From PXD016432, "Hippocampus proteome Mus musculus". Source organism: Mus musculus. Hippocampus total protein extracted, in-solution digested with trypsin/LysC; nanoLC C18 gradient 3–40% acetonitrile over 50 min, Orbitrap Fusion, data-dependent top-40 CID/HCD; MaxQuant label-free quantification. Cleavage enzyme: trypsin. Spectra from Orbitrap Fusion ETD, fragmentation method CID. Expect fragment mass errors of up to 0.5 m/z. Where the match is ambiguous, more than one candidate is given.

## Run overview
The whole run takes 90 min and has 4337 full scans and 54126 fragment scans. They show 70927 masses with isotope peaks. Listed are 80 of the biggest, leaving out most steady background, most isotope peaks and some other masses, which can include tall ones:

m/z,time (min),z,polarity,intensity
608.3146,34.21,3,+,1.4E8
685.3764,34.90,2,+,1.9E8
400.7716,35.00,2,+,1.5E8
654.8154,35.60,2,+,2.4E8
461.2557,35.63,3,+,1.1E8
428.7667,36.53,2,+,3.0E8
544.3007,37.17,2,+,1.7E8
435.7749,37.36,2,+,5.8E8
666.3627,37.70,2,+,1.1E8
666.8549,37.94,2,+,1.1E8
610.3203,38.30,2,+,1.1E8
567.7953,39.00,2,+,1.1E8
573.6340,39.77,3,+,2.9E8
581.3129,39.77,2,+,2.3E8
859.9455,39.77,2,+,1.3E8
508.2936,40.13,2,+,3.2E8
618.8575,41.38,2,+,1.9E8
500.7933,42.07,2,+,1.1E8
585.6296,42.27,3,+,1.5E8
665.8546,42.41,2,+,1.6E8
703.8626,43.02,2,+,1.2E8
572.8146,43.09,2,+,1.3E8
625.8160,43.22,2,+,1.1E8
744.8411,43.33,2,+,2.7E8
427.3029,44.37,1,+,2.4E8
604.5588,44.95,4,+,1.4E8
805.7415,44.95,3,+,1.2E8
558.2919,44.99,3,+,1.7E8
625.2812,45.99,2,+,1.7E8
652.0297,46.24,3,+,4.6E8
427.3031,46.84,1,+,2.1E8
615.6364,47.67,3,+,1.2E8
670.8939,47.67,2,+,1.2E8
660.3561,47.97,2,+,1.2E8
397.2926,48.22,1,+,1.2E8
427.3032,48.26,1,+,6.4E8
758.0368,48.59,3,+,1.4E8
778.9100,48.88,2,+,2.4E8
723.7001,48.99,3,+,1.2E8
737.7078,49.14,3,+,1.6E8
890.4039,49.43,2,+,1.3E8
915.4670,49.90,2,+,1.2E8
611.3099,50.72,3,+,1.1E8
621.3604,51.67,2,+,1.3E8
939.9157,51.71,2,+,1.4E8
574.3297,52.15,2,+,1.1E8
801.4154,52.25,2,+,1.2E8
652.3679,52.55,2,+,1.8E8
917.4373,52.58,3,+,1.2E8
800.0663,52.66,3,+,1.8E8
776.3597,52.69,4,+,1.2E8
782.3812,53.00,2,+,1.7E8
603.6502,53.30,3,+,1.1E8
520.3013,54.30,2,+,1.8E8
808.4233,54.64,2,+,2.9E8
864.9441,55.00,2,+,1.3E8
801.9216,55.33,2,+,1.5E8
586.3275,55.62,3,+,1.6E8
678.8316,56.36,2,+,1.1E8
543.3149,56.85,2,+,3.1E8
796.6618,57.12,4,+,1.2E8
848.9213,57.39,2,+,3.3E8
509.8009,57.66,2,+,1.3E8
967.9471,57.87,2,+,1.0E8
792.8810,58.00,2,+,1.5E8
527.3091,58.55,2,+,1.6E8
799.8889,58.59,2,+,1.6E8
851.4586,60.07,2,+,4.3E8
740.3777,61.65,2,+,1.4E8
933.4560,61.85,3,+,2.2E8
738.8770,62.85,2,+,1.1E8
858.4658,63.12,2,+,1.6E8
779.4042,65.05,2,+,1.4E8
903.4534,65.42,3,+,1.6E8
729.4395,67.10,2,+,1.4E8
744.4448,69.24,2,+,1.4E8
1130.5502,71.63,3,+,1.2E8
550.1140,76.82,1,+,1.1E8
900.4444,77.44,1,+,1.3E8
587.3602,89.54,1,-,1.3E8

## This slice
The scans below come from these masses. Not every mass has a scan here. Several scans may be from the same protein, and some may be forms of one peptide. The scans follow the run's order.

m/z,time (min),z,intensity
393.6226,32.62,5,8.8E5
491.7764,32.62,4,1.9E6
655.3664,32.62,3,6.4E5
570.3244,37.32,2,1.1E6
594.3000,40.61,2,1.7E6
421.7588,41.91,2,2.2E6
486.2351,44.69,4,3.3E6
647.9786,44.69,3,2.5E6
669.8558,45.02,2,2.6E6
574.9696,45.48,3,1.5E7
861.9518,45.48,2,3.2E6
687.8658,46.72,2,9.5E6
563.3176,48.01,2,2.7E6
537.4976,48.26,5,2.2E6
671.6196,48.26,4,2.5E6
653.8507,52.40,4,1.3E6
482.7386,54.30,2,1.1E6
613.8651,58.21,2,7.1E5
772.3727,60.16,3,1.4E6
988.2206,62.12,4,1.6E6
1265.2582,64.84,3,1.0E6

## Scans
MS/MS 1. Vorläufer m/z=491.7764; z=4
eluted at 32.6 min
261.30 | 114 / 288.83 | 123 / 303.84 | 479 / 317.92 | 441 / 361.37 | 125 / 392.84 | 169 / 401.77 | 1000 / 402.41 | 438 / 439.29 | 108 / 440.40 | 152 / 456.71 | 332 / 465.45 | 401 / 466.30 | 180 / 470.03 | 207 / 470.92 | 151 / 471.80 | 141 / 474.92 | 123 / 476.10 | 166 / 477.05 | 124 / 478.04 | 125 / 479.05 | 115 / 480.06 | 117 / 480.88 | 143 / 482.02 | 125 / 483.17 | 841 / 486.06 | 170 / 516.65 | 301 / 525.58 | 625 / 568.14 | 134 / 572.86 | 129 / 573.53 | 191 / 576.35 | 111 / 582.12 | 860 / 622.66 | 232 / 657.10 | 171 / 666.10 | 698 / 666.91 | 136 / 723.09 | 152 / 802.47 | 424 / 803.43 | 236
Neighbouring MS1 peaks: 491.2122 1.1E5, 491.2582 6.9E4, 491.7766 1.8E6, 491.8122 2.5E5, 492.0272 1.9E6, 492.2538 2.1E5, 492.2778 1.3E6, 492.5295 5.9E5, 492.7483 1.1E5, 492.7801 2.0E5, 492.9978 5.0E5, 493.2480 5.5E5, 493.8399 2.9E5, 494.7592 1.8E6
Top candidate: RKHVLSGTLGIPEHTYR 99%
Matched peaks: 261.30 b4(2+), 288.83 y4(2+), 317.92 b5(2+), 361.37 b6(2+), 401.77 y6(2+), 439.29 y3, 440.40 b8(2+), 525.58 b10(2+), 572.86 b11-H2O(2+), 576.35 y4, 582.12 b11(2+), 622.66 y11(2+), 666.10 y12(2+), 802.47 y6, 803.43 y6 13C

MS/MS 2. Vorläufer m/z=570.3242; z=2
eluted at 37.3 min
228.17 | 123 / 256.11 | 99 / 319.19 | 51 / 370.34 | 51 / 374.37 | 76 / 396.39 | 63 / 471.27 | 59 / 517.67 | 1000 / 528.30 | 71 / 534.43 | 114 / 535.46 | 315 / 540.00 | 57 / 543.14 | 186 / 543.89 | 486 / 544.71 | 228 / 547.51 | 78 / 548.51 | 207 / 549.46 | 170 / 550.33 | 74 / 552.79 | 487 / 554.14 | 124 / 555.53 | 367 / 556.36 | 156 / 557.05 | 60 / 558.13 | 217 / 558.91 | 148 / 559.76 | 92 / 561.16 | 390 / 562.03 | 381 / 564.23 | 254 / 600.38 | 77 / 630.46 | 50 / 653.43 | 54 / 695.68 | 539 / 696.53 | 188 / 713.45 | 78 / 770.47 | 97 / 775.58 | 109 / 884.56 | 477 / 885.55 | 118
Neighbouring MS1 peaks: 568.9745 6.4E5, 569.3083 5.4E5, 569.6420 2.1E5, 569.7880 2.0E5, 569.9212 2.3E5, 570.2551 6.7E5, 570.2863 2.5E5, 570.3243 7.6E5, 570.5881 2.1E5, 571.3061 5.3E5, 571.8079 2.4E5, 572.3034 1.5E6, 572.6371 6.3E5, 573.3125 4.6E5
Top candidate: [Carbamidomethyl]-VVNGPEILNK 45%; else none of these 55%
Matched peaks: 228.17 a2, 256.11 b2, 370.34 b3, 374.37 y3, 561.16 parent-H2O(2+), 653.43 b6, 713.45 y6, 770.47 y7, 884.56 y8, 885.55 y8 13C

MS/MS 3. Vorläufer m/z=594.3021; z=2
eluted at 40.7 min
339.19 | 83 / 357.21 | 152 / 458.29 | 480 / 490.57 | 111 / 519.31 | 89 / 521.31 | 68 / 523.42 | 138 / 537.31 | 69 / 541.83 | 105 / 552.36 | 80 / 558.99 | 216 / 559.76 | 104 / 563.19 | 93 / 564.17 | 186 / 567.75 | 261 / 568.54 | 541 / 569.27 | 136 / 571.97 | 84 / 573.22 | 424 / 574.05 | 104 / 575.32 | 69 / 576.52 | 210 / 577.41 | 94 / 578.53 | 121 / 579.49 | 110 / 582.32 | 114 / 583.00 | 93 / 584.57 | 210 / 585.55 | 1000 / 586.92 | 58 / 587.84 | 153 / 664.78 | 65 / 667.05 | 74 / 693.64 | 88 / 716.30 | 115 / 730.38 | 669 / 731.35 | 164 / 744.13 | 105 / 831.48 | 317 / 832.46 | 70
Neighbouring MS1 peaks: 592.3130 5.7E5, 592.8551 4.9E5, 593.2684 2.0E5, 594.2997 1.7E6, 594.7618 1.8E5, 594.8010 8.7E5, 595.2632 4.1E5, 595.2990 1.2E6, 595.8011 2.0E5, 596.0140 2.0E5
Top candidate: none found

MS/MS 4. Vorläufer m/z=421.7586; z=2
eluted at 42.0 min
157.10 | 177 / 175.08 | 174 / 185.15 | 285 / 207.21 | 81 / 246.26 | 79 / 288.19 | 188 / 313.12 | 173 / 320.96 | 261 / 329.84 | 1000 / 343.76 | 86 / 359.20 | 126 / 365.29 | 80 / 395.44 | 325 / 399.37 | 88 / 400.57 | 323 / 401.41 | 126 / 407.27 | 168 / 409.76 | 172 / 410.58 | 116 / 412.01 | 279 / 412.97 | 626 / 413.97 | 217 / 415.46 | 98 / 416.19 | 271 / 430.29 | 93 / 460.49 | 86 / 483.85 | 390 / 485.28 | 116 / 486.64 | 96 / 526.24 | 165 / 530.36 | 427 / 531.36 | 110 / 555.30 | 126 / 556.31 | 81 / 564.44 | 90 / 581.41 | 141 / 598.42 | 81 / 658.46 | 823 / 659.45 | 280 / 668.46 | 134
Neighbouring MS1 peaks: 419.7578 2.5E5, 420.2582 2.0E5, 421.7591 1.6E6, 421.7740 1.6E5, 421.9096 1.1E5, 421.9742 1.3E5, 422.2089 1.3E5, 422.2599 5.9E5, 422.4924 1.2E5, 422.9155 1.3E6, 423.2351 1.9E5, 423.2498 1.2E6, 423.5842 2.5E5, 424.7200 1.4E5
Top candidate: ALQELLR 80%; else none of these 20%
Matched peaks: 157.10 y1-H2O or a2, 175.08 y1, 185.15 b2, 288.19 y2, 313.12 b3, 329.84 y5(2+), 412.97 parent-H2O(2+), 530.36 y4, 531.36 y4 13C, 555.30 b5, 658.46 y5, 659.45 y5 13C, 668.46 b6

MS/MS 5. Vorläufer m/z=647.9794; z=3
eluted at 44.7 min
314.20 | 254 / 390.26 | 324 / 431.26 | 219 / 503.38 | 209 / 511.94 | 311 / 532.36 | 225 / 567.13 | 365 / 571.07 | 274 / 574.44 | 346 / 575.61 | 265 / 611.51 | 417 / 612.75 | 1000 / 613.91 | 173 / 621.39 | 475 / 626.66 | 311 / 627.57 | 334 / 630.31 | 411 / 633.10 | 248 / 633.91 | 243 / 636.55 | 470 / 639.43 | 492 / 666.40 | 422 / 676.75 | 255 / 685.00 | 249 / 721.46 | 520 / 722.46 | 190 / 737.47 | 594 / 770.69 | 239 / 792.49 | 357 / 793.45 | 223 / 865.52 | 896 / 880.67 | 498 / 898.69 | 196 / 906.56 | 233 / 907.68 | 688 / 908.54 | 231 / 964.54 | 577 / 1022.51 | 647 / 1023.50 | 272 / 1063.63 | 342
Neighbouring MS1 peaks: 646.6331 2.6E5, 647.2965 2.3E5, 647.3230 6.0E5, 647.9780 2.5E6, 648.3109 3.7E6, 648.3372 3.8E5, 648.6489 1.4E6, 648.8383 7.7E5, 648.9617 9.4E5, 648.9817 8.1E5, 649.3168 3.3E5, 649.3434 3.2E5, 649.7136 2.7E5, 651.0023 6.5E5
Top candidate: DGHPC[Carbamidomethyl]PGAVSPGPSGLPPSR 90%
Matched peaks: 567.13 b12(2+), 611.51 y13(2+), 626.66 y6, 721.46 b7, 722.46 b7 13C, 792.49 b8 or b17(2+), 964.54 y10

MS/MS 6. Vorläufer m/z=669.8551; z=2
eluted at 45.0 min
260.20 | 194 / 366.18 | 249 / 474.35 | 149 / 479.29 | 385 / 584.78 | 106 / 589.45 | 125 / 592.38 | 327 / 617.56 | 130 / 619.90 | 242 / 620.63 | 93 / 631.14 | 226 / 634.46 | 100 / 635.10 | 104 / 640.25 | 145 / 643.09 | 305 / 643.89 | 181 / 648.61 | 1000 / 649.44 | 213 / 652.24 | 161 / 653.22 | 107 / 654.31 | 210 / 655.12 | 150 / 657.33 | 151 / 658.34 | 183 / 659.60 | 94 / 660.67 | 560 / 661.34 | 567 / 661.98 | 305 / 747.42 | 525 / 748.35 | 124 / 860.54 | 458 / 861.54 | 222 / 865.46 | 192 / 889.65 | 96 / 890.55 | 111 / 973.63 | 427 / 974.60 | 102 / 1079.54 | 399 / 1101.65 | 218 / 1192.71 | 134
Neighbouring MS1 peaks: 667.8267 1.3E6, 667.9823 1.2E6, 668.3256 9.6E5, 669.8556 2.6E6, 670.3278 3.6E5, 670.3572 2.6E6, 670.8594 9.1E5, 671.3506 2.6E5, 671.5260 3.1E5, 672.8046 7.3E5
Top candidate: [Carbamyl]-GHQLLSADVDIK 85%; else none of these 15%
Matched peaks: 260.20 y2, 366.18 b3, 474.35 y4, 479.29 b4, 589.45 y5, 592.38 b5, 619.90 y11(2+), 660.67 parent-H2O(2+), 747.42 y7, 748.35 y7 13C, 860.54 y8, 861.54 y8 13C, 865.46 b8, 973.63 y9, 974.60 y9 13C, 1079.54 b10, 1101.65 y10, 1192.71 b11

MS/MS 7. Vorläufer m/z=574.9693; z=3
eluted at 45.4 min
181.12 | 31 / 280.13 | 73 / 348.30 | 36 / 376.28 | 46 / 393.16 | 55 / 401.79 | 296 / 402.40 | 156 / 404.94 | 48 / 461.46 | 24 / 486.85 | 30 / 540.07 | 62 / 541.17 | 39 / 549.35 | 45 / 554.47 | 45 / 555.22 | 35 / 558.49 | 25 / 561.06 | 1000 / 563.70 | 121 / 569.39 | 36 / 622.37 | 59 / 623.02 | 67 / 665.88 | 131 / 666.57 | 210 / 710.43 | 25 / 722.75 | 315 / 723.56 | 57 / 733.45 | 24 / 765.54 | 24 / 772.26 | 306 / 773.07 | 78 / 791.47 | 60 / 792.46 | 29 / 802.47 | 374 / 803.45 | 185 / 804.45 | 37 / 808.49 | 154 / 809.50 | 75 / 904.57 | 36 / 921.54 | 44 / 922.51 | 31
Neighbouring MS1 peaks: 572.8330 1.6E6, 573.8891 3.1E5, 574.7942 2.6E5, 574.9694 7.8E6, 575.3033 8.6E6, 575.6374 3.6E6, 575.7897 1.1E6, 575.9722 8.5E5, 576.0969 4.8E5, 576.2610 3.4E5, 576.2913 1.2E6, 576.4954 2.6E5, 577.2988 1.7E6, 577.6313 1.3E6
Against scan 1, the neutral mass is about 241.19 Da lighter. The peaks in common include scan 1's y6, y6(2+), y11(2+) and y12(2+). Moved by the same mass, divided by the ion's charge: that scan's b10(2+) to 404.94 (b8(2+) here), b11(2+) to 461.46 (b9(2+) here).
Top candidate: [Carbamyl]-HVLSGTLGIPEHTYR 85%; else none of these 15%
Matched peaks: 181.12 b1, 280.13 b2, 393.16 b3, 401.79 y6(2+), 404.94 b8(2+), 461.46 b9(2+), 486.85 y8(2+), 622.37 y11(2+), 665.88 y12(2+), 722.75 y13(2+), 733.45 b7-H2O, 772.26 y14(2+), 802.47 y6, 803.45 y6 13C, 808.49 b8, 809.50 b8 13C, 921.54 b9, 922.51 b9 13C

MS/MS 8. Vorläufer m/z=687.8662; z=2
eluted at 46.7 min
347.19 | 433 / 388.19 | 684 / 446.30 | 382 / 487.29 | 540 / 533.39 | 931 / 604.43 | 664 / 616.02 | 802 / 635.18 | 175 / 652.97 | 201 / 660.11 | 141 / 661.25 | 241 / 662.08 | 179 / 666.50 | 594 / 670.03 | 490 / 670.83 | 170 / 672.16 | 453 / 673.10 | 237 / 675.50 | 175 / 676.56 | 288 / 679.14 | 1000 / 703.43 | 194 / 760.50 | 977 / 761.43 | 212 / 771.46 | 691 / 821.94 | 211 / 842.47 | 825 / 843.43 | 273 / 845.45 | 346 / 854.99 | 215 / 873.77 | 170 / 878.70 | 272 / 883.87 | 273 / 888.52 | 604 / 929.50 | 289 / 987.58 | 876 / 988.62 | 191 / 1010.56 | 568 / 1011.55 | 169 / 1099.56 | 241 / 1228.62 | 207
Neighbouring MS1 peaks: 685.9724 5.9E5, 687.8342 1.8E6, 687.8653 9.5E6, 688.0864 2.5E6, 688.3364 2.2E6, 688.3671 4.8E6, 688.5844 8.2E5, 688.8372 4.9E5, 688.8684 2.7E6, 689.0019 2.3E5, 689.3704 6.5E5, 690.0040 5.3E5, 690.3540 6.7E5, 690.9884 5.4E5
Top candidate: [Carbamyl]-TSGVVQGVASVAEK 90%
Matched peaks: 347.19 y3, 388.19 b4, 446.30 y4, 487.29 b5, 533.39 y5, 604.43 y6, 616.02 y13(2+), 679.14 parent-H2O(2+), 703.43 y7, 760.50 y8, 761.43 y8 13C, 771.46 b8, 842.47 b9, 843.43 b9 13C, 888.52 y9, 929.50 b10, 987.58 y10, 988.62 y10 13C, 1010.56 b11-H2O, 1099.56 b12, 1228.62 b13

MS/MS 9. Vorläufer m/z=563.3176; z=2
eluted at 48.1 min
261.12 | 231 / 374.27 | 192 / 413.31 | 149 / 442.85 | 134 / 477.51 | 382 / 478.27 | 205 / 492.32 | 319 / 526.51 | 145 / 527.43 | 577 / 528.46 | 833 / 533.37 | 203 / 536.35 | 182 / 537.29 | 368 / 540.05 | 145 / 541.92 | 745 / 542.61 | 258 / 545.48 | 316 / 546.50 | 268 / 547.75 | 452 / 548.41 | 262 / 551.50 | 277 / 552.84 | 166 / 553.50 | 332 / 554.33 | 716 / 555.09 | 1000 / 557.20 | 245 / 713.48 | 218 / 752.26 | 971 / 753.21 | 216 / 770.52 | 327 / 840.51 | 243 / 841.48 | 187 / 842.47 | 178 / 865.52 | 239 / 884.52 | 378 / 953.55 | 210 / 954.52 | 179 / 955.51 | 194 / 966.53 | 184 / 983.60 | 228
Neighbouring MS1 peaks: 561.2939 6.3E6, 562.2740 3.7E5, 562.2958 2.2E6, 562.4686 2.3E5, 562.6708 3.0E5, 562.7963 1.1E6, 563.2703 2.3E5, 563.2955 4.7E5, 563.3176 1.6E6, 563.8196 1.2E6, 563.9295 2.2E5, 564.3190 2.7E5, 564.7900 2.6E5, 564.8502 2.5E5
Top candidate: [Carbamyl]-VVNGPEILNK 85%; else none of these 15%
Matched peaks: 261.12 y2, 374.27 y3, 413.31 b4, 442.85 y8(2+), 492.32 y9(2+) or b5-H2O, 554.33 parent-H2O(2+), 713.48 y6, 770.52 y7, 865.52 b8, 884.52 y8, 966.53 y9-NH3, 983.60 y9

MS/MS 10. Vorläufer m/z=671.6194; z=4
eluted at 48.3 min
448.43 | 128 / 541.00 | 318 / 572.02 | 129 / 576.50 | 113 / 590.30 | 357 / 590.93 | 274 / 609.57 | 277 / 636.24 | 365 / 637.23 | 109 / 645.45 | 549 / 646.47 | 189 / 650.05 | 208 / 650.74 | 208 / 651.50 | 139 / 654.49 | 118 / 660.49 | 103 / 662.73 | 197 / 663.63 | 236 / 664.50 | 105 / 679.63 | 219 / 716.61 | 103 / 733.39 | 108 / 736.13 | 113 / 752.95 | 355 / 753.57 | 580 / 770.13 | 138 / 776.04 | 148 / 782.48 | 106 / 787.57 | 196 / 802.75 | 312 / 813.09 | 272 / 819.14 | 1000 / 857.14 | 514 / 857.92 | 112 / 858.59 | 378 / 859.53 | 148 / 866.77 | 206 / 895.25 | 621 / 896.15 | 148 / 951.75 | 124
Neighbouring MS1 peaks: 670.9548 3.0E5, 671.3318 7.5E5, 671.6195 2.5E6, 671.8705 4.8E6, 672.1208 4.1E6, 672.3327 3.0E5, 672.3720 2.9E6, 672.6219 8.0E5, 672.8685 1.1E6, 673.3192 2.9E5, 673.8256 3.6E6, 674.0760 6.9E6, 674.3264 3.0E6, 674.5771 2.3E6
Top candidate: TKEQASHLGGAVFSGAGNIAAATGLVKK 99%
Matched peaks: 448.43 b8(2+), 541.00 b11(2+), 590.30 b12(2+), 636.24 y14(2+), 645.45 y6, 646.47 y6 13C, 679.63 y15(2+), 716.61 y7, 733.39 y24(3+) or b24(3+), 736.13 b15(2+), 752.95 y16(2+), 782.48 b7, 787.57 y8, 802.75 y17(2+), 819.14 y26(3+), 857.14 b18(2+), 858.59 y9, 859.53 y9 13C, 866.77 y19(2+), 895.25 y20(2+), 951.75 y21(2+)

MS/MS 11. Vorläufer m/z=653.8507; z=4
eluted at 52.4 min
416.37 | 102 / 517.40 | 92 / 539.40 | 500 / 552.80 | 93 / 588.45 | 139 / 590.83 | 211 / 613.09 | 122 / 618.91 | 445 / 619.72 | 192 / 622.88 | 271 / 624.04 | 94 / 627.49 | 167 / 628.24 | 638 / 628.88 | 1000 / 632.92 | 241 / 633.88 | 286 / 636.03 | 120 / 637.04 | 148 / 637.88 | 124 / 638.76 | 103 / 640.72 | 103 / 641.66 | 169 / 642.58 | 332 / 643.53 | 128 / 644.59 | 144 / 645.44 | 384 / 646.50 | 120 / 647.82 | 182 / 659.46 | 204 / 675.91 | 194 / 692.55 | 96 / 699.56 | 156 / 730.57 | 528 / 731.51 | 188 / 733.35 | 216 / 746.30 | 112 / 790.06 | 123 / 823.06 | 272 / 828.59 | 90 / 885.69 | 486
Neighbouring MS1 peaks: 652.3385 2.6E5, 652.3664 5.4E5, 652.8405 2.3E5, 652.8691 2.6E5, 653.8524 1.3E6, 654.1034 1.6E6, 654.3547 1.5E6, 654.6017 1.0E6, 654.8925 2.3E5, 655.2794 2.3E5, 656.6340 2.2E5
Top candidate: [Carbamidomethyl]-TKEQASHLGGAVFSGAGNIAAATGLVK 30%; else TKEQASH[Carbamidomethyl]LGGAVFSGAGNIAAATGLVK 5%; else none of these 65%
Too few site-determining ions to place the modification firmly.
Matched peaks under the best match: 416.37 y4 or b3, 517.40 y5, 588.45 y6, 618.91 b12(2+), 659.46 y7, 692.55 b13(2+), 730.57 y8, 731.51 y8 13C, 733.35 y24(3+) or b23(3+), 828.59 b17(2+), 885.69 b18(2+)

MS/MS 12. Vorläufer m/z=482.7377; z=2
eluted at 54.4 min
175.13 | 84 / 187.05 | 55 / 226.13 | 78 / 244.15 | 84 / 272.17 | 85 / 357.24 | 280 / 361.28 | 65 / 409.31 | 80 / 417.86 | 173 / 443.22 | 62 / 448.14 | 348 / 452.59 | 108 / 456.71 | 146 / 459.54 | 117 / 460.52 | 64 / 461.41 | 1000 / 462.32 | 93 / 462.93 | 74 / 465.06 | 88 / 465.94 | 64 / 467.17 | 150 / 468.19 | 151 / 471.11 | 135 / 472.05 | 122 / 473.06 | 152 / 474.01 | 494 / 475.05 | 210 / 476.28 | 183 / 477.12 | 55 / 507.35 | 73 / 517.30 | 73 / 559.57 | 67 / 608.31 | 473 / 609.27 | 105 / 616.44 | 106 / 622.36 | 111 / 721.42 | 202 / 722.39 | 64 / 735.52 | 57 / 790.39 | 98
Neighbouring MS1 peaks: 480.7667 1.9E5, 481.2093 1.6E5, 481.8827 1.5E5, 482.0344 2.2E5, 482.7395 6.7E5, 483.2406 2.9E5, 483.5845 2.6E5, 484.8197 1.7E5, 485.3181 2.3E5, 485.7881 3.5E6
Top candidate: [Carbamyl]-SILC[Carbamidomethyl]C[Carbamidomethyl]LR 85%; else none of these 15%
Matched peaks: 175.13 y1, 226.13 b2-H2O, 244.15 b2, 357.24 b3, 361.28 y5(2+), 417.86 y6(2+), 448.14 y3, 474.01 parent-H2O(2+), 517.30 b4, 608.31 y4, 609.27 y4 13C, 721.42 y5, 722.39 y5 13C, 790.39 b6

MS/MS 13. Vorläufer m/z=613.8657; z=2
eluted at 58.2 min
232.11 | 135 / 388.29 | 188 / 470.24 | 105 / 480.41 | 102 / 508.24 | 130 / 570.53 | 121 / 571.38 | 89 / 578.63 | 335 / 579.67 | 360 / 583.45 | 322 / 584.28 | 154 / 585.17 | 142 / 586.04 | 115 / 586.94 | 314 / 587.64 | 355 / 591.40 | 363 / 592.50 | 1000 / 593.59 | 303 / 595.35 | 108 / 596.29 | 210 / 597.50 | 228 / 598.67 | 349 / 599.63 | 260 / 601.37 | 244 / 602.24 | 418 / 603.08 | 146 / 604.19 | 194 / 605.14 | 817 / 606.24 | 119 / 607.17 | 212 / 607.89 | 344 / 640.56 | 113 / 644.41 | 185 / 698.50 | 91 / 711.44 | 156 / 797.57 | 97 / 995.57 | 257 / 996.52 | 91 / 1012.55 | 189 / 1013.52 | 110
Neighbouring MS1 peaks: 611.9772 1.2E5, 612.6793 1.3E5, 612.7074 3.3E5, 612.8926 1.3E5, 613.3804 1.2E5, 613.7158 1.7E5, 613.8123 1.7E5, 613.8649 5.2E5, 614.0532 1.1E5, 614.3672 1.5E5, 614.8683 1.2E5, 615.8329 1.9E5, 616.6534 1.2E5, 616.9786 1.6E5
Top candidate: [Carbamyl]-TLVLIGAQGVGR 75%; else none of these 25%
Matched peaks: 232.11 y2, 388.29 y4, 470.24 b4, 583.45 b5, 584.28 b5 13C, 605.14 parent-H2O(2+), 640.56 b6, 644.41 y7, 711.44 b7, 995.57 b10, 996.52 b10 13C

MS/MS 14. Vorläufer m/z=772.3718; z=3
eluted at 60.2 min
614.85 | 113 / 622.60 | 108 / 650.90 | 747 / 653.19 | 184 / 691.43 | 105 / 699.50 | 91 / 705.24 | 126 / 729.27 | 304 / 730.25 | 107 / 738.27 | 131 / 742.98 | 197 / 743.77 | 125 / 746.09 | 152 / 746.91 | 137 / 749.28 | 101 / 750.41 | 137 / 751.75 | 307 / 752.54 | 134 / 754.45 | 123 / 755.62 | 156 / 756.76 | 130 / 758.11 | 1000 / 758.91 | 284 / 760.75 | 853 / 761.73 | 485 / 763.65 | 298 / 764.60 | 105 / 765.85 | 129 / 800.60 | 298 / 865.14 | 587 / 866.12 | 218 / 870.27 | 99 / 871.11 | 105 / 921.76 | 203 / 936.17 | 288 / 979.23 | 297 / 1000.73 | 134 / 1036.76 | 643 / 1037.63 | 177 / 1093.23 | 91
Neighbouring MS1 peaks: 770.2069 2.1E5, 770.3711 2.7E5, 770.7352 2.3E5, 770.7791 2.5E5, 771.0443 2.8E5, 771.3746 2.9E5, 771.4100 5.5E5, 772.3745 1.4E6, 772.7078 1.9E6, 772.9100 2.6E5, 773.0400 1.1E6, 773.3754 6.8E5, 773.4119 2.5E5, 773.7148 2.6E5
Top candidate: [Carbamyl]-SIDDLEDQLYHQLEQNRR 70%; else none of these 30%
Matched peaks: 622.60 y9(2+), 729.27 y17(3+), 742.98 y11(2+), 800.60 y12(2+), 865.14 y13(2+), 921.76 y14(2+), 936.17 b15(2+), 979.23 y15(2+), 1036.76 y16(2+), 1093.23 y17(2+)

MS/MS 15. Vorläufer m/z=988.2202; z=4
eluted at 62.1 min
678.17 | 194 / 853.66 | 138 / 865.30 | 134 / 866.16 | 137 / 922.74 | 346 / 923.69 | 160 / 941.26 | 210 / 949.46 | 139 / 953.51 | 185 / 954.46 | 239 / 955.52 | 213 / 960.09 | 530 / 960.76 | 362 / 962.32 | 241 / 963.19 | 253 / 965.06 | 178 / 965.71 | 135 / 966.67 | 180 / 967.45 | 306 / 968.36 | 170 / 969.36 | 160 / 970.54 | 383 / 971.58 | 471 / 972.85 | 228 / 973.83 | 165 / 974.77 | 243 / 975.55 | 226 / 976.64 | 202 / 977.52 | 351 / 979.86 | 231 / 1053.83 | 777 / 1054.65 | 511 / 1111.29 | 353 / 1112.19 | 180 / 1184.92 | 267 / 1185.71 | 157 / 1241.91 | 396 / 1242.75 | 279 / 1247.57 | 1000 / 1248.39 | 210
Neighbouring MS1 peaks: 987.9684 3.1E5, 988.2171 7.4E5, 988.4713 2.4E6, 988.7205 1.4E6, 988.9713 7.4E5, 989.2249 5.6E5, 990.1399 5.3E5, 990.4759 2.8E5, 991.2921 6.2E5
Top candidate: IPPNFEVSHDFAINFDPENPEC[Carbamidomethyl]EEISGVIASYRR picked at isotope +1 45%; else IPPNFEVSHDFAINFDPEN[Deamidated]PEC[Carbamidomethyl]EEISGVIASYRR 10%; else none of these 45%
A deamidated peptide is hard to tell from a heavier isotope of the unmodified one.
Matched peaks under the best match: 678.17 b12(2+), 922.74 b16(2+), 1053.83 y18(2+), 1111.29 y19(2+), 1184.92 y20(2+), 1241.91 y21(2+)

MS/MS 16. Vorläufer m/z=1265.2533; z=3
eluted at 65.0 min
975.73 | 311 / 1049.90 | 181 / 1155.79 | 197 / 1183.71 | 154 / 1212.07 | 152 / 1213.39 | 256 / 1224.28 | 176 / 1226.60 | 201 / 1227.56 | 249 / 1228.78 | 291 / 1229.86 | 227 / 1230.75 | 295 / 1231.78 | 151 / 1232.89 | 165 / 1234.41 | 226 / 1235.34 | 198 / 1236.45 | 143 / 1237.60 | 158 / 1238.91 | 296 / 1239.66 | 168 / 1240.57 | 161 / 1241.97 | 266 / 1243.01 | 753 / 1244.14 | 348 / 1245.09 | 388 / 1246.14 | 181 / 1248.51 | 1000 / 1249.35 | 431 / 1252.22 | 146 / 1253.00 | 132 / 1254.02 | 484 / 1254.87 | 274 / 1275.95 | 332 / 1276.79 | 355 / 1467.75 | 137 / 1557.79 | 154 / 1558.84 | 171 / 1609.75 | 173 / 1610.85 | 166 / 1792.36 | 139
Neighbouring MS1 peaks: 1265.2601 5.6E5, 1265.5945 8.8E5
Top candidate: IPPNFEVSHDFAINFDPEN[Deamidated]PEC[Carbamidomethyl]EEISGVIASYR 15%; else IPPNFEVSHDFAIN[Deamidated]FDPENPEC[Carbamidomethyl]EEISGVIASYR 15%; else IPPN[Deamidated]FEVSHDFAINFDPENPEC[Carbamidomethyl]EEISGVIASYR 5%; else none of these 65%
Too few site-determining ions to place the modification firmly.
Matched peaks under the best match: 975.73 y17(2+), 1467.75 b13, 1609.75 y14, 1610.85 y14 13C, 1792.36 y31(2+)

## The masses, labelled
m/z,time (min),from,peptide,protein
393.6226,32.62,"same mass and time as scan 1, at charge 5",RKHVLSGTLGIPEHTYR,Thy1
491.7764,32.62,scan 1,RKHVLSGTLGIPEHTYR,Thy1
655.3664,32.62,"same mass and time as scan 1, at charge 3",RKHVLSGTLGIPEHTYR,Thy1
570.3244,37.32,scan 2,[Carbamidomethyl]-VVNGPEILNK (only a guess),"Nsf, if the peptide is right"
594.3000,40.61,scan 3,unlabelled,-
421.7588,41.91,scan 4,ALQELLR (uncertain),"Mpp2 (or a close relative), if the peptide is right"
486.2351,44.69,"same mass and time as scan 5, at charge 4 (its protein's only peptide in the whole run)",DGHPC[Carbamidomethyl]PGAVSPGPSGLPPSR,Ubr2 (rests on one peptide)
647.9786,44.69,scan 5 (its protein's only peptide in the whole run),DGHPC[Carbamidomethyl]PGAVSPGPSGLPPSR,Ubr2 (rests on one peptide)
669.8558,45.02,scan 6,[Carbamyl]-GHQLLSADVDIK,Nsf
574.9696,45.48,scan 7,[Carbamyl]-HVLSGTLGIPEHTYR,Thy1
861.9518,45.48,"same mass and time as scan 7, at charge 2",[Carbamyl]-HVLSGTLGIPEHTYR,Thy1
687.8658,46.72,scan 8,[Carbamyl]-TSGVVQGVASVAEK,Sncb
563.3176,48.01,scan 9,[Carbamyl]-VVNGPEILNK,Nsf
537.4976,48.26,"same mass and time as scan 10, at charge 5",TKEQASHLGGAVFSGAGNIAAATGLVKK,Sncb
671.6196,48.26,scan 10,TKEQASHLGGAVFSGAGNIAAATGLVKK,Sncb
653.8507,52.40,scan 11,[Carbamidomethyl]-TKEQASHLGGAVFSGAGNIAAATGLVK (only a guess),"Sncb, if the peptide is right"
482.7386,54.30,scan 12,[Carbamyl]-SILC[Carbamidomethyl]C[Carbamidomethyl]LR,Ptges3
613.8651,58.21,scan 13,[Carbamyl]-TLVLIGAQGVGR (uncertain),"Mpp2 (or a close relative), if the peptide is right"
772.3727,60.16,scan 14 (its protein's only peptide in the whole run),[Carbamyl]-SIDDLEDQLYHQLEQNRR (uncertain),"Tpm1, if the peptide is right (rests on one peptide)"
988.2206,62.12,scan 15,IPPNFEVSHDFAINFDPENPEC[Carbamidomethyl]EEISGVIASYRR picked at isotope +1 (only a guess),"Cpne6, if the peptide is right"
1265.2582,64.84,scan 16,IPPNFEVSHDFAINFDPEN[Deamidated]PEC[Carbamidomethyl]EEISGVIASYR (only a guess),"Cpne6, if the peptide is right"

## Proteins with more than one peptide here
- Scans 1 and 7: 2 peptides of Thy-1 membrane glycoprotein (Thy1, P01831). These scans cover residues 60-76 of its 162 residues.
- Scans 6 and 9: 2 peptides of Vesicle-fusing ATPase (Nsf, P46460). These scans cover residues 284-293 and 416-427 of its 744 residues. Scan 2 may belong here too.
- Scans 8 and 10: 2 peptides of Beta-synuclein (Sncb, Q91ZZ3). These scans cover residues 44-85 of its 133 residues. Scan 11 may belong here too.